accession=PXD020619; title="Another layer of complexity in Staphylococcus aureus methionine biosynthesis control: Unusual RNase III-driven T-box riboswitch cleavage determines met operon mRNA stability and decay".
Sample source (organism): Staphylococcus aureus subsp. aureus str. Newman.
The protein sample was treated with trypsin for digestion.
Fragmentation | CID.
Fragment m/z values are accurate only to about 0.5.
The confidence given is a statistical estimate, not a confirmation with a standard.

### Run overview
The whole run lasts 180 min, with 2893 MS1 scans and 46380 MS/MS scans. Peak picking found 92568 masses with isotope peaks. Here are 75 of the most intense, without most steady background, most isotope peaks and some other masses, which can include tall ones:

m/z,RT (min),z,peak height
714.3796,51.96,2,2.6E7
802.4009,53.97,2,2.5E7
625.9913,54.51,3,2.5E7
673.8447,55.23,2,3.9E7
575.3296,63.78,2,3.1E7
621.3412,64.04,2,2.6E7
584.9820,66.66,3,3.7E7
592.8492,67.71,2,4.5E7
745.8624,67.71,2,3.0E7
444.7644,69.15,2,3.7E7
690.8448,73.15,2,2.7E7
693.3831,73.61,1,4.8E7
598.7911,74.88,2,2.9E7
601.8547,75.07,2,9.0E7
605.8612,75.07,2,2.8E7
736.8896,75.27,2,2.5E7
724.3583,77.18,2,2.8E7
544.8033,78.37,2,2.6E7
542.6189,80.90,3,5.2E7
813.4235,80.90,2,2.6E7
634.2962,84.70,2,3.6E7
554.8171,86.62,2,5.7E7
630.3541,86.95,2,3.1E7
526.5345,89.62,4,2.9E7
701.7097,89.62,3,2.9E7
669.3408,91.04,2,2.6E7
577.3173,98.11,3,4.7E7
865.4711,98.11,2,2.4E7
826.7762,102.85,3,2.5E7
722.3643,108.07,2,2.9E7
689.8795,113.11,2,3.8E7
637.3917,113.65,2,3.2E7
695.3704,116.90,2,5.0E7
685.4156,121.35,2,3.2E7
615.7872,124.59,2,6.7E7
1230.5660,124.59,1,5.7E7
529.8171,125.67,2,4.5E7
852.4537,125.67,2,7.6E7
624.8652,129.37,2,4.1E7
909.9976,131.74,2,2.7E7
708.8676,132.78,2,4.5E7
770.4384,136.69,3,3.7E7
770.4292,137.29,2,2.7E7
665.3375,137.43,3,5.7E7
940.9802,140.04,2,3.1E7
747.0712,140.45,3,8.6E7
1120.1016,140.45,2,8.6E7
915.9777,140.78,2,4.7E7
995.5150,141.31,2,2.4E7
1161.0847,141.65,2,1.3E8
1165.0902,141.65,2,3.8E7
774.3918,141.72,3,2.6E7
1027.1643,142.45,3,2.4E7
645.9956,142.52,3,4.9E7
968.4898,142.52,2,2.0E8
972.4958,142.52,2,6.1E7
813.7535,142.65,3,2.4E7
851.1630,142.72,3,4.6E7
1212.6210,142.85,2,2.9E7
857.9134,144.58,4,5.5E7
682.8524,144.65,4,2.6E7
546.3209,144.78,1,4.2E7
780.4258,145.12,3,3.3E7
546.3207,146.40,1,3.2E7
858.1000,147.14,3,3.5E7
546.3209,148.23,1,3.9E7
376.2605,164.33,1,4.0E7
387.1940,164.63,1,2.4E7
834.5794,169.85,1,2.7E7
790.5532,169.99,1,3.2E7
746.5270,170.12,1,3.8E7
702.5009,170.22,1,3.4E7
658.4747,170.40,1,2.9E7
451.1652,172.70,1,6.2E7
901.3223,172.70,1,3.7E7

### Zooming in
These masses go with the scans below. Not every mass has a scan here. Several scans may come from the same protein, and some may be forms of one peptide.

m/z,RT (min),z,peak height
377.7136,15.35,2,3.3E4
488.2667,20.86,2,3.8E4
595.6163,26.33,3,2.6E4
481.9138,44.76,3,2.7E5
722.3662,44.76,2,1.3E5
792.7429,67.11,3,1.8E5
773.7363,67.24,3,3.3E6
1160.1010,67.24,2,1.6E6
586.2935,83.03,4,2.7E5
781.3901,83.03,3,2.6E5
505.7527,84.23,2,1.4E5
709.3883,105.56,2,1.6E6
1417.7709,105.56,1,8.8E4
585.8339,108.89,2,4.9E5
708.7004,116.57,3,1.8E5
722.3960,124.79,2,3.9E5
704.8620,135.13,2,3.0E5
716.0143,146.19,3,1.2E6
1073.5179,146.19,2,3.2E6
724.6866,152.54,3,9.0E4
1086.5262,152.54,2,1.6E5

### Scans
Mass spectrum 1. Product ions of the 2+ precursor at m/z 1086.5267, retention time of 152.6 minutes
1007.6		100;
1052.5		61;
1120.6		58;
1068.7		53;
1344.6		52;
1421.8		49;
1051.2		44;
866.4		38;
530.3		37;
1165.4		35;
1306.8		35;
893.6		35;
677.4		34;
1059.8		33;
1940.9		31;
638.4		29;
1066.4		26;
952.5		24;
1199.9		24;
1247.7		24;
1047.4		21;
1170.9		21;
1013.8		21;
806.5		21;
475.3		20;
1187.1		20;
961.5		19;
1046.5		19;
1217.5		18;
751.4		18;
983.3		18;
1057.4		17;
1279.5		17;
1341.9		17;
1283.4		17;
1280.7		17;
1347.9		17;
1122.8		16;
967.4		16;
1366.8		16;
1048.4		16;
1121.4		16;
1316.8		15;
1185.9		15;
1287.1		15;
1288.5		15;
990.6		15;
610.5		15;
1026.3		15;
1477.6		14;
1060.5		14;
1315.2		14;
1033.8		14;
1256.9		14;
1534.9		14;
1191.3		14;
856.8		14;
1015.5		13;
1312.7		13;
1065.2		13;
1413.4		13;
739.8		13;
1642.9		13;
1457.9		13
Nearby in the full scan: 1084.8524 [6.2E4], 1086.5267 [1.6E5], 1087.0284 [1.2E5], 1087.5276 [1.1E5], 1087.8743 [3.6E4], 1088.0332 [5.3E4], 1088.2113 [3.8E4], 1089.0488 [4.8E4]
Peak identities: 530.3 y5 | 677.4 y6 | 806.5 y7 | 893.6 y8 | 1007.6 y9 | 1120.6 y10 | 1306.8 y11 | 1421.8 y12 | 1534.9 y13 | 475.3 b4 | 638.4 b5 | 751.4 b6 | 866.4 b7 | 1052.5 b8 | 1279.5 b10 | 1366.8 b11 | 1642.9 b13 | 1940.9 b16 | 1121.4 y10 iso1 | 1280.7 b10 iso1
Peptide: [Delta:H(2)C(2)]-VSFDYIDWINSEFGQIGR
Confidence: fairly high

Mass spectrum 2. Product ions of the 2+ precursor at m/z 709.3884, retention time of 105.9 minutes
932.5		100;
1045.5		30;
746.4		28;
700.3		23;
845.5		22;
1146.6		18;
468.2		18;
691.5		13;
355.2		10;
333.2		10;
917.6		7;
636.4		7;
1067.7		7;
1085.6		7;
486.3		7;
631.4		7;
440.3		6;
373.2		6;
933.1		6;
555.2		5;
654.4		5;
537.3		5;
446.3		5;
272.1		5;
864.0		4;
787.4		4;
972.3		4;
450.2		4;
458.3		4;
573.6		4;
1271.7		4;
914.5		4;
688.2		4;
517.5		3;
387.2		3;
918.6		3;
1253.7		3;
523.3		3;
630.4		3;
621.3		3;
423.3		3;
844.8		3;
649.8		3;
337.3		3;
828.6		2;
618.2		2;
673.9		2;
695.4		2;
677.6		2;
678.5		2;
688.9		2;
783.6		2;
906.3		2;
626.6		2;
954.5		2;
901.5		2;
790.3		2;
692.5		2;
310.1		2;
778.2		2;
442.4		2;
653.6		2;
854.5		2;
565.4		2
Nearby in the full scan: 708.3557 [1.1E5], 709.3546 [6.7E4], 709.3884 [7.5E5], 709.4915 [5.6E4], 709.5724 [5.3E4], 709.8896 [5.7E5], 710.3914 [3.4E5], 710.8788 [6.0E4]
Peak identities: 333.2 y2 | 446.3 y3 | 631.4 y5 | 746.4 y6 | 845.5 y7 | 423.3 y7^2 | 932.5 y8 | 1045.5 y9 | 523.3 y9^2 | 1146.6 y10 | 630.4 y11^2 | 272.1 b3 | 373.2 b4 | 486.3 b5 | 787.4 b8 | 901.5 b9 | 1085.6 b11 | 1271.7 b12 | 914.5 y8-H2O | 355.2 b4-H2O | 468.2 b5-H2O | 555.2 b6-H2O | 654.4 b7-H2O | 954.5 b10-H2O | 1067.7 b11-H2O | 1253.7 b12-H2O | 458.3 a5 | 700.3 parent-H2O^2
Peptide: TGLTISVDNAIWK
Confidence: high

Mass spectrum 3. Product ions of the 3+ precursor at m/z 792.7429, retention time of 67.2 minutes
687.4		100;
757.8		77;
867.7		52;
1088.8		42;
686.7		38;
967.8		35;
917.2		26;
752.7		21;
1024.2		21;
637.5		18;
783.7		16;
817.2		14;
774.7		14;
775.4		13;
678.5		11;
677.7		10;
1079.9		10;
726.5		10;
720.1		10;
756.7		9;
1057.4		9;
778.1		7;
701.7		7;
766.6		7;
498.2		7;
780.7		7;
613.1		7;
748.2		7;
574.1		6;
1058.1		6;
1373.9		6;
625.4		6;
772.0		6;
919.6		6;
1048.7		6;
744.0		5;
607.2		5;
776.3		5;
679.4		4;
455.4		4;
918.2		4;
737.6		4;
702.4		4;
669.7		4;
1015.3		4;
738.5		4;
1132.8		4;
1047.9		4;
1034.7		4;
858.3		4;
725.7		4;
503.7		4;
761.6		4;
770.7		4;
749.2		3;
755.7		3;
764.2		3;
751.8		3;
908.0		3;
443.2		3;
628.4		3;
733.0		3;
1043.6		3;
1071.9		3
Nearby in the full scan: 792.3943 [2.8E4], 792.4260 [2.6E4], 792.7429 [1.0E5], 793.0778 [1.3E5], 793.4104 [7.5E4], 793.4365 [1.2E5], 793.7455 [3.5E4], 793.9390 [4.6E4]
Peak identities: 637.5 y13^2 | 752.7 y15^2 | 817.2 y16^2 | 867.7 y17^2 | 917.2 y18^2 | 967.8 y19^2 | 1024.2 y20^2 | 1088.8 y21^2 | 443.2 b4 | 720.1 y21-H2O^3 | 625.4 b6-H2O | 726.5 b7-H2O or y21^3 | 1079.9 y21-H2O^2 or y21-NH3^2
Peptide: TVELTVTETEPGIK[Carbamidomethyl]GDTATGATK
Confidence: medium
Other candidates: TVELTVTETEPGIKGD[Carbamidomethyl]TATGATK (very low)
Too few site-determining ions to place the modification firmly.

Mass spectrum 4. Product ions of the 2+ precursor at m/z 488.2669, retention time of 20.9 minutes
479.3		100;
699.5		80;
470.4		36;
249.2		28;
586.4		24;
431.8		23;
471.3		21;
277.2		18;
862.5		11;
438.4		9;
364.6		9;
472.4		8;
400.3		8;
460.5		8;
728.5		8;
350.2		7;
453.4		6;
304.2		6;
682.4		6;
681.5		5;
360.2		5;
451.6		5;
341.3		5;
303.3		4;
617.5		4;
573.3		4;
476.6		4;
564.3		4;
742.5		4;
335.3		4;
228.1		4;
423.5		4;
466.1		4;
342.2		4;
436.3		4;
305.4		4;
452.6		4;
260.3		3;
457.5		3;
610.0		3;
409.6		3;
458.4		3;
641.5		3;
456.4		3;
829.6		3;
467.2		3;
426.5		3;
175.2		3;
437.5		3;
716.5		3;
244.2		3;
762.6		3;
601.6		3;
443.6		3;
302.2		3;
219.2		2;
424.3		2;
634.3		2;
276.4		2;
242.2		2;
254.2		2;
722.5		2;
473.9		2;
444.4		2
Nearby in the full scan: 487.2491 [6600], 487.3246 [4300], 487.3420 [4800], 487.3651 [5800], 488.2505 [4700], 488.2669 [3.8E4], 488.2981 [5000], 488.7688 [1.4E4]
Peak identities: 335.3 y3 | 586.4 y5 | 699.5 y6 | 862.5 y7 | 431.8 y7^2 | 277.2 b2 | 641.5 b5 | 742.5 b6 | 829.6 b7 | 681.5 y6-H2O | 682.4 y6-NH3 | 249.2 a2 | 479.3 parent-H2O^2
Peptide: LYINHTSK
Confidence: high

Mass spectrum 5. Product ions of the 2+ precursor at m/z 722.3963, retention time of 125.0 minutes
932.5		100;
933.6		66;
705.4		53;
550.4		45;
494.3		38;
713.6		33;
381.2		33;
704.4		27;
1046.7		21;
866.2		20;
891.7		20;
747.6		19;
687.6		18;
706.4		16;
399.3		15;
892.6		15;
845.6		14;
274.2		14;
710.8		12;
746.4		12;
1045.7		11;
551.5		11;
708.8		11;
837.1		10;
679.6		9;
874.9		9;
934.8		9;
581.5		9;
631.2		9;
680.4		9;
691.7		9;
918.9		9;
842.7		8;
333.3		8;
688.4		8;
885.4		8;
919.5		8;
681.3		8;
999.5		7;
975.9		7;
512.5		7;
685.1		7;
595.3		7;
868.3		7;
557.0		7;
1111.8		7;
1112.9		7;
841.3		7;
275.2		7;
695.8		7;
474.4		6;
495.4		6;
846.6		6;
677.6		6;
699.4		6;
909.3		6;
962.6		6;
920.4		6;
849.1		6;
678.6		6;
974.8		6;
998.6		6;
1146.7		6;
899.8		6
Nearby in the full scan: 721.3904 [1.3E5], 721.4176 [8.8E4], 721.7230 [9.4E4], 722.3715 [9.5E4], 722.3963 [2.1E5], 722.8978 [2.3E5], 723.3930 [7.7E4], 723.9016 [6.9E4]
Relative to scan 2, this peptide measures about 26.02 Da heavier. Recurring here: scan 2's y2, y6, y7, y8, y9 and y10. Moved by the same mass: scan 2's b4 to 399.3, b5 to 512.5, b11 to 1111.8.
Peak identities: 333.3 y2 | 746.4 y6 | 845.6 y7 | 932.5 y8 | 1045.7 y9 | 1146.7 y10 | 399.3 b4 | 512.5 b5 | 998.6 b10 | 1111.8 b11 | 381.2 b4-H2O | 494.3 b5-H2O | 581.5 b6-H2O | 713.6 parent-H2O^2 | 495.4 b5-H2O iso1 | 846.6 y7 iso1 | 933.6 y8 iso1
Peptide: [Delta:H(2)C(2)]-TGLTISVDNAIWK
Confidence: medium

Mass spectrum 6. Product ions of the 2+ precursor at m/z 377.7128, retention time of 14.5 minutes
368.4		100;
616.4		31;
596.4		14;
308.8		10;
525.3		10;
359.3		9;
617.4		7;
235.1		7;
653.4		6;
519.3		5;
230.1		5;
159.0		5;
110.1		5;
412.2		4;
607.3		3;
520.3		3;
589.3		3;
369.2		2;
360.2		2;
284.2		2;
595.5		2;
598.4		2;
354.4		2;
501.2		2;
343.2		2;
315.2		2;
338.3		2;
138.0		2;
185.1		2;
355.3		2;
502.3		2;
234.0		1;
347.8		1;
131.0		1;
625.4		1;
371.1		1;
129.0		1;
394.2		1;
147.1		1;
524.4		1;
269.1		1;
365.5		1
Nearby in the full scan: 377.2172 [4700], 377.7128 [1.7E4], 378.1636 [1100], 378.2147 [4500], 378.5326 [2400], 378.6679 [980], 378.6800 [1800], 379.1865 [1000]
Peak identities: 284.2 y2 | 412.2 y3 | 525.3 y4 | 596.4 y5 | 653.4 y6 | 159.0 b2 | 230.1 b3 | 368.4 parent-H2O^2
Peptide: TGAIQEK[Label:13C(6)15N(2)]
Confidence: high

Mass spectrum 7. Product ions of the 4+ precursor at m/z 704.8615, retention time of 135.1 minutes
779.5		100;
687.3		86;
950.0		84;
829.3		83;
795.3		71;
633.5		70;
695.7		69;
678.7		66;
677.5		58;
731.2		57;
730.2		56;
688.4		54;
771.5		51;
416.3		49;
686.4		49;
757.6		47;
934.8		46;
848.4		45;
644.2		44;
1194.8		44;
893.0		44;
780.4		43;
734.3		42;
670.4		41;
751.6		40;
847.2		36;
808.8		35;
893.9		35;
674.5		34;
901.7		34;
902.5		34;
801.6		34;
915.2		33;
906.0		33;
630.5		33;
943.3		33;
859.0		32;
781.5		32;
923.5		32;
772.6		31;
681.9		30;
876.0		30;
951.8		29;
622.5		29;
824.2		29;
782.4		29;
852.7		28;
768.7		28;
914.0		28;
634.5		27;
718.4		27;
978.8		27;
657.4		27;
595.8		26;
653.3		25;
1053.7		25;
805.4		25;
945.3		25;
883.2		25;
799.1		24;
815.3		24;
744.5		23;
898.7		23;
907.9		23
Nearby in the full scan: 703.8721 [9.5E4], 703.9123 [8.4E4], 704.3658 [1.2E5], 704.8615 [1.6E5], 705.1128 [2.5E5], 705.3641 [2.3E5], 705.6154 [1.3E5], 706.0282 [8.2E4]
Peak identities: none
Peptide: unknown

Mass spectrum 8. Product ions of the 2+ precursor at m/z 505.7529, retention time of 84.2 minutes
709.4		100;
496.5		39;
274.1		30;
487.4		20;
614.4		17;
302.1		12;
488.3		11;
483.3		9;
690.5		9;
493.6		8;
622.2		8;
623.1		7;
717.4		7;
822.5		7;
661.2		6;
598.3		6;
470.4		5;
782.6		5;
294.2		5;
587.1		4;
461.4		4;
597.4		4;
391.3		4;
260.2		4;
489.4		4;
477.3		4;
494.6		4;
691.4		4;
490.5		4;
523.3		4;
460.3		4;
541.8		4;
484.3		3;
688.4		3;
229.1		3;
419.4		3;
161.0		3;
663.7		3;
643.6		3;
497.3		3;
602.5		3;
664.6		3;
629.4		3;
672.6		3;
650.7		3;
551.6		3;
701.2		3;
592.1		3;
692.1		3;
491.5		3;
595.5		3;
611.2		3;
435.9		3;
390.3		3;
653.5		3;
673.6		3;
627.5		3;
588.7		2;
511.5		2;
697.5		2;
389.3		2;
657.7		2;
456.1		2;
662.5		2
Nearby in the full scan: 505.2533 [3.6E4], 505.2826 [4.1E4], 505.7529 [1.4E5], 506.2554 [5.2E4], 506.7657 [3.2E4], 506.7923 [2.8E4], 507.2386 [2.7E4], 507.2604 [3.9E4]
Peak identities: 294.2 y2 | 523.3 y4 | 709.4 y6 | 822.5 y7 | 302.1 b2 | 389.3 b3 | 488.3 b4 | 717.4 b6 | 391.3 y3-H2O | 470.4 b4-H2O | 274.1 a2 | 496.5 parent-H2O^2 | 489.4 b4 iso1
Peptide: [Carbamidomethyl]-MISVNDFK
Confidence: fairly high

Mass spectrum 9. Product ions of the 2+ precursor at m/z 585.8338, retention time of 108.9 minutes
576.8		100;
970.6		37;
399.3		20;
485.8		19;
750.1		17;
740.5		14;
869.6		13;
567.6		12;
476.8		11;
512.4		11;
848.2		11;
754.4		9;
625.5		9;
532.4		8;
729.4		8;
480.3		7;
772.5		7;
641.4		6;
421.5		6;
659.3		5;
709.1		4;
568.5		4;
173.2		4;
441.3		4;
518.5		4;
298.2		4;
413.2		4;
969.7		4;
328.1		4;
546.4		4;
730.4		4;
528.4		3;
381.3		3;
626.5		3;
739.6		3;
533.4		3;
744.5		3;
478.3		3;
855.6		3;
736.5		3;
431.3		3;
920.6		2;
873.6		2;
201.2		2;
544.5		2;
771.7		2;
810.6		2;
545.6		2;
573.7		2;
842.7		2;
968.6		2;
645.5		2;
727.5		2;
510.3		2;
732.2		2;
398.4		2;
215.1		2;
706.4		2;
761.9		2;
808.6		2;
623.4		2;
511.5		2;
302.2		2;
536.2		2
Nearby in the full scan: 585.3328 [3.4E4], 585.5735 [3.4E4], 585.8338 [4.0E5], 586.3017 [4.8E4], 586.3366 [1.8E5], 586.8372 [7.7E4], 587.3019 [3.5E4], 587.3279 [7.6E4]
Peak identities: 298.2 y2 | 399.3 y3 | 512.4 y4 | 625.5 y5 | 740.5 y6 | 869.6 y7 | 970.6 y8 | 485.8 y8^2 | 201.2 b2 | 302.2 b3 | 431.3 b4 | 546.4 b5 | 772.5 b7 | 873.6 b8 | 381.3 y3-H2O | 476.8 y8-H2O^2 | 413.2 b4-H2O | 528.4 b5-H2O | 641.4 b6-H2O | 754.4 b7-H2O | 855.6 b8-H2O | 968.6 b9-H2O | 173.2 a2 | 744.5 a7 | 576.8 parent-H2O^2 | 626.5 y5 iso1
Peptide: SLTEDLLTLR[Label:13C(6)15N(4)]
Confidence: high

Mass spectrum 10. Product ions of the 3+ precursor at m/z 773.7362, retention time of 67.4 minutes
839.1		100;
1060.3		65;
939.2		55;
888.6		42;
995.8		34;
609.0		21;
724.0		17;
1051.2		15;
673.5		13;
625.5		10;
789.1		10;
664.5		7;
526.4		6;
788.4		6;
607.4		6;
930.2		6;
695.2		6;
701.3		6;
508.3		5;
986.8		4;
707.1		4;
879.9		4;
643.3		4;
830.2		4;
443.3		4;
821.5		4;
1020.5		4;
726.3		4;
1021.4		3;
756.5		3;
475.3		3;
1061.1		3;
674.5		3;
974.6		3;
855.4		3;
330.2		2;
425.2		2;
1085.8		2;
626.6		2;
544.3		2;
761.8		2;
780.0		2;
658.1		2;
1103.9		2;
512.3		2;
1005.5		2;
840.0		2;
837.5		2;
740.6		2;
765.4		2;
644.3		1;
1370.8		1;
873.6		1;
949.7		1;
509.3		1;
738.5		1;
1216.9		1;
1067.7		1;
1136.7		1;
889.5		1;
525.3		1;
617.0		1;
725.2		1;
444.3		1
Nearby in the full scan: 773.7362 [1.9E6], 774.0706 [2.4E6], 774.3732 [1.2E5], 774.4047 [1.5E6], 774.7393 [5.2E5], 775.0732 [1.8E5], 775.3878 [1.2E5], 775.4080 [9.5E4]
Peak identities: 821.5 y9 | 475.3 y10^2 | 609.0 y13^2 | 673.5 y14^2 | 724.0 y15^2 | 788.4 y16^2 | 839.1 y17^2 | 888.6 y18^2 | 939.2 y19^2 | 995.8 y20^2 | 1060.3 y21^2 | 707.1 y21^3 | 330.2 b3 | 443.3 b4 | 544.3 b5 | 643.3 b6 | 974.6 b9 | 1370.8 b13 | 1051.2 y21-H2O^2 | 425.2 b4-H2O | 625.5 b6-H2O | 726.3 b7-H2O | 855.4 b8-H2O | 444.3 b4 iso1 | 626.6 b6-H2O iso1 | 644.3 b6 iso1
Peptide: TVELTVTETEPGIKGDTATGATK
Confidence: high

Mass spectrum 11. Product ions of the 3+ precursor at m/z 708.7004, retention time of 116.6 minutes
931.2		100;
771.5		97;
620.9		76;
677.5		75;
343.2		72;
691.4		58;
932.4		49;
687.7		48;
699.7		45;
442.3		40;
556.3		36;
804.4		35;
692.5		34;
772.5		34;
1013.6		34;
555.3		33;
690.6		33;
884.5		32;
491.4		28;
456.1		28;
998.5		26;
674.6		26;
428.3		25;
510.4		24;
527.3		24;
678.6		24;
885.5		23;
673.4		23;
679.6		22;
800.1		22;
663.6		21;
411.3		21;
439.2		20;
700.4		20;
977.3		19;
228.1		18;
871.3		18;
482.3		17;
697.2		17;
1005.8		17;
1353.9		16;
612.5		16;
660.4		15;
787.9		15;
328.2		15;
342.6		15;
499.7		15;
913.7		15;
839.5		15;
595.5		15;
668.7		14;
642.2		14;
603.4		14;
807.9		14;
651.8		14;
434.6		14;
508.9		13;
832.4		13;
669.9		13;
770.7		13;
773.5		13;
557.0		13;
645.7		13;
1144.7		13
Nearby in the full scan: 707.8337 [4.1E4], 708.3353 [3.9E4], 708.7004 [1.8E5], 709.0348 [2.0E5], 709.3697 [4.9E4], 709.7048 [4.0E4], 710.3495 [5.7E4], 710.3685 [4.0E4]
Peak identities: 674.6 y6 | 771.5 y7 | 884.5 y8 | 1013.6 y9 | 642.2 b5 | 998.5 b8 | 499.7 b8^2 | 556.3 b9^2 | 677.5 b11^2 | 832.4 b14^2 | 913.7 b15^2 | 772.5 y7 iso1 | 885.5 y8 iso1
Peptide: HDFNQQDLIEIPIVYGSK[Label:13C(6)15N(2)]
Confidence: high

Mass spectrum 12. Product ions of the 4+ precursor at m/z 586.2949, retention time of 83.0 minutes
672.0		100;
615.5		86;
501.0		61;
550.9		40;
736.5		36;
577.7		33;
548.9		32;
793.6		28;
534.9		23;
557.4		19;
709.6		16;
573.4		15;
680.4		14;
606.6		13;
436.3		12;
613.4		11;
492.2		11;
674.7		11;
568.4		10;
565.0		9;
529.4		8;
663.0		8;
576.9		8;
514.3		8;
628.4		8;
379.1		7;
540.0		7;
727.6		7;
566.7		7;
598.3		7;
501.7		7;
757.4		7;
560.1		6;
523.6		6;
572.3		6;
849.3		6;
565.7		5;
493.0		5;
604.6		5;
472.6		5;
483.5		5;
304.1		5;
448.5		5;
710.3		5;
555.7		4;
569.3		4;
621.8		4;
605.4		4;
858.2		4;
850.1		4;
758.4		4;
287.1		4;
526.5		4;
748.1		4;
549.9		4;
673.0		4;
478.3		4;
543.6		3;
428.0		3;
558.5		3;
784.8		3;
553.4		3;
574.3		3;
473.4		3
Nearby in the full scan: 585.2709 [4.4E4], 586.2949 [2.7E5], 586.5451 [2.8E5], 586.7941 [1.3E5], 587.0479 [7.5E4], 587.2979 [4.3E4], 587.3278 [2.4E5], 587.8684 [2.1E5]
Peak identities: 598.3 y5 | 550.9 y10^2 | 615.5 y11^2 | 672.0 y12^2 | 736.5 y13^2 | 793.6 y14^2 | 529.4 y14^3 | 680.4 y18^3 | 304.1 b2 | 514.3 b4 | 628.4 b5 | 757.4 b6 | 436.3 b7^2 | 501.0 b8^2 | 557.4 b9^2 | 758.4 b6 iso1
Peptide: FRPINENELEVGAFKDVNHN
Confidence: high

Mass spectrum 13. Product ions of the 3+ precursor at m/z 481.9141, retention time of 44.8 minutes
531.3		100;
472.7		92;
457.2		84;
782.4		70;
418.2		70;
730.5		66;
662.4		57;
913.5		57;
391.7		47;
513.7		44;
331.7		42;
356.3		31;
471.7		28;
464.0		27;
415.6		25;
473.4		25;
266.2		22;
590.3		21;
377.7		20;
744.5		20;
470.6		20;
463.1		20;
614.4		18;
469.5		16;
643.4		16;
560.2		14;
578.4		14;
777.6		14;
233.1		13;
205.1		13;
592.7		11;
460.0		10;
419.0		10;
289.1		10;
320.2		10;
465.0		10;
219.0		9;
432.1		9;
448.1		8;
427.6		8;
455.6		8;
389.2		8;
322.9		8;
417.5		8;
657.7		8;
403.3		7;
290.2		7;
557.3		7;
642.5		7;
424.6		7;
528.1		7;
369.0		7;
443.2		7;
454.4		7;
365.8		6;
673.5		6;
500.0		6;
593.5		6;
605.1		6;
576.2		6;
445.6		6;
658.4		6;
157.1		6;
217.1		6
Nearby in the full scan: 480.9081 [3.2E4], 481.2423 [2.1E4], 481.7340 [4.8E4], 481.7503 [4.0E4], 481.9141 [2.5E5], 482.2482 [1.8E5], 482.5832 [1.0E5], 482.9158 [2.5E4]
Peak identities: 289.1 y2 | 418.2 y3 | 531.3 y4 | 266.2 y4^2 | 662.4 y5 | 331.7 y5^2 | 658.4 y11^2 | 614.4 b6 | 356.3 b7^2 | 782.4 b8 | 391.7 b8^2 | 913.5 b9 | 457.2 b9^2 | 513.7 b10^2 | 578.4 b11^2 | 157.1 y1-H2O | 419.0 y3 iso1
Peptide: AGEKVEPAMIENR
Confidence: high

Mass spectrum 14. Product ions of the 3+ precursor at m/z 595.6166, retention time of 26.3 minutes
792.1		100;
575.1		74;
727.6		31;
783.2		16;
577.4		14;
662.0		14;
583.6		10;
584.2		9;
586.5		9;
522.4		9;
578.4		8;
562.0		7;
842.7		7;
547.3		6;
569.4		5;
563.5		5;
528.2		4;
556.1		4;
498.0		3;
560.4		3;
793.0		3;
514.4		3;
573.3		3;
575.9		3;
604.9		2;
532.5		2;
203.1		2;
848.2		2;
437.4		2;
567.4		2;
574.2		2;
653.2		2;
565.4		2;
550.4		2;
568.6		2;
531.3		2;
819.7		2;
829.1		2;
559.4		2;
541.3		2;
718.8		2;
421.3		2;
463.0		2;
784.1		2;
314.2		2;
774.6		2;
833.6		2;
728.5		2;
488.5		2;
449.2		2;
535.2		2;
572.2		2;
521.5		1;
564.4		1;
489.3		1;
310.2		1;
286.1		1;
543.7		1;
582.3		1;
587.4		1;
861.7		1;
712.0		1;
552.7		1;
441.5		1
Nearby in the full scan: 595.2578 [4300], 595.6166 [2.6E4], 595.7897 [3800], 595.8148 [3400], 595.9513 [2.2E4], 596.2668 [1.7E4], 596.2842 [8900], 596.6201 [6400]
Peak identities: 514.4 y4 | 498.0 y8^2 | 604.9 y10^2 | 662.0 y11^2 | 727.6 y12^2 | 792.1 y13^2 | 203.1 b2 | 577.4 b5 | 783.2 y13-H2O^2 | 522.4 y13-H2O^3
Peptide: TTEMNDVTNHQPNRK
Confidence: high

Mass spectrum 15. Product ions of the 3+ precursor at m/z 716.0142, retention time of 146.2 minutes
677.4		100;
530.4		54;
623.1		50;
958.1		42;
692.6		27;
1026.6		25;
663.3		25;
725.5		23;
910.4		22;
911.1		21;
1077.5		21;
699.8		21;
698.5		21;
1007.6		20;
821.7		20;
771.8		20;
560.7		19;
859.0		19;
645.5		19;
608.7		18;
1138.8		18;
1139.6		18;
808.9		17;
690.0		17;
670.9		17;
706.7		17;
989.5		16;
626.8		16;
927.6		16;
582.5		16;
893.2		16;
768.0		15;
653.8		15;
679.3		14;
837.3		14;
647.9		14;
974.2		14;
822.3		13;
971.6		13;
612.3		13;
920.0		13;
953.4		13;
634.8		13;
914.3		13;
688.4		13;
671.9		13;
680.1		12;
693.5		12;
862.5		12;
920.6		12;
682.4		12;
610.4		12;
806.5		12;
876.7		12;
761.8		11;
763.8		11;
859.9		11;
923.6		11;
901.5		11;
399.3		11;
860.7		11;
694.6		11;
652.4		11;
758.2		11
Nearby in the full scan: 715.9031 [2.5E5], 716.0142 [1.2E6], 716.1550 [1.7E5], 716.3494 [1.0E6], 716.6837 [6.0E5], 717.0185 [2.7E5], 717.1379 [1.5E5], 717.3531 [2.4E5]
Against scan 1, this peptide measures about 26.02 Da lighter. Shared peaks include scan 1's y5, y6, y7 and y9. Moved by the same mass: scan 1's b5 to 612.3, b6 to 725.5, b8 to 1026.6.
Peak identities: 530.4 y5 | 677.4 y6 | 806.5 y7 | 1007.6 y9 | 768.0 y13^2 | 612.3 b5 | 725.5 b6 | 1026.6 b8 | 670.9 b11^2 | 808.9 b13^2 | 901.5 b15^2 | 958.1 b16^2
Peptide: VSFDYIDWINSEFGQIGR
Confidence: high

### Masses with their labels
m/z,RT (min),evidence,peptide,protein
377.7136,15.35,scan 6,TGAIQEK[Label:13C(6)15N(2)],efp
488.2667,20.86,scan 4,LYINHTSK,Uncharacterized protein (A0A0H3K7J3)
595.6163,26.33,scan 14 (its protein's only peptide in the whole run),TTEMNDVTNHQPNRK,Uncharacterized protein (A0A0H3KA25) (rests on one peptide)
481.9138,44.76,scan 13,AGEKVEPAMIENR,efp
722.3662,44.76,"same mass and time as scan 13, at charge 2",AGEKVEPAMIENR,efp
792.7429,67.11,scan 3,TVELTVTETEPGIK[Carbamidomethyl]GDTATGATK (uncertain),"efp, if the peptide is right"
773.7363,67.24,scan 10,TVELTVTETEPGIKGDTATGATK,efp
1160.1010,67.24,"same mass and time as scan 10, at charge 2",TVELTVTETEPGIKGDTATGATK,efp
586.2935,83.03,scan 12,FRPINENELEVGAFKDVNHN,Uncharacterized protein (A0A0H3K7J3)
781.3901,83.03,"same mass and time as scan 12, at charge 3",FRPINENELEVGAFKDVNHN,Uncharacterized protein (A0A0H3K7J3)
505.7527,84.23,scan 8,[Carbamidomethyl]-MISVNDFK,efp
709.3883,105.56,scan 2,TGLTISVDNAIWK,efp
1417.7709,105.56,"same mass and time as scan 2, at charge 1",TGLTISVDNAIWK,efp
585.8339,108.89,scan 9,SLTEDLLTLR[Label:13C(6)15N(4)],Uncharacterized protein (A0A0H3K7J3)
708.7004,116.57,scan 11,HDFNQQDLIEIPIVYGSK[Label:13C(6)15N(2)],Uncharacterized protein (A0A0H3K7J3)
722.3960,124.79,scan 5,[Delta:H(2)C(2)]-TGLTISVDNAIWK (uncertain),"efp, if the peptide is right"
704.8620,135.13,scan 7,unknown,-
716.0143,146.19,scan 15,VSFDYIDWINSEFGQIGR,Uncharacterized protein (A0A0H3K5X4)
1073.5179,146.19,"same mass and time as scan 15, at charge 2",VSFDYIDWINSEFGQIGR,Uncharacterized protein (A0A0H3K5X4)
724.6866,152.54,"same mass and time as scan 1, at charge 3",[Delta:H(2)C(2)]-VSFDYIDWINSEFGQIGR,Uncharacterized protein (A0A0H3K5X4)
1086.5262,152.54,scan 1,[Delta:H(2)C(2)]-VSFDYIDWINSEFGQIGR,Uncharacterized protein (A0A0H3K5X4)

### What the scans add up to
- Scans 2, 6, 8, 10 and 13: 5 peptides of Elongation factor P (efp, A6QH73). These scans cover residues 1-21, 46-52, 56-68 and 128-150 of its 185 residues. Scans 3 and 5 may belong here too.
- Scans 4, 9, 11 and 12: 4 peptides of Uncharacterized protein (NWMN_0685, A0A0H3K7J3). These scans cover residues 22-31, 87-104, 153-160 and 217-236 of its 236 residues.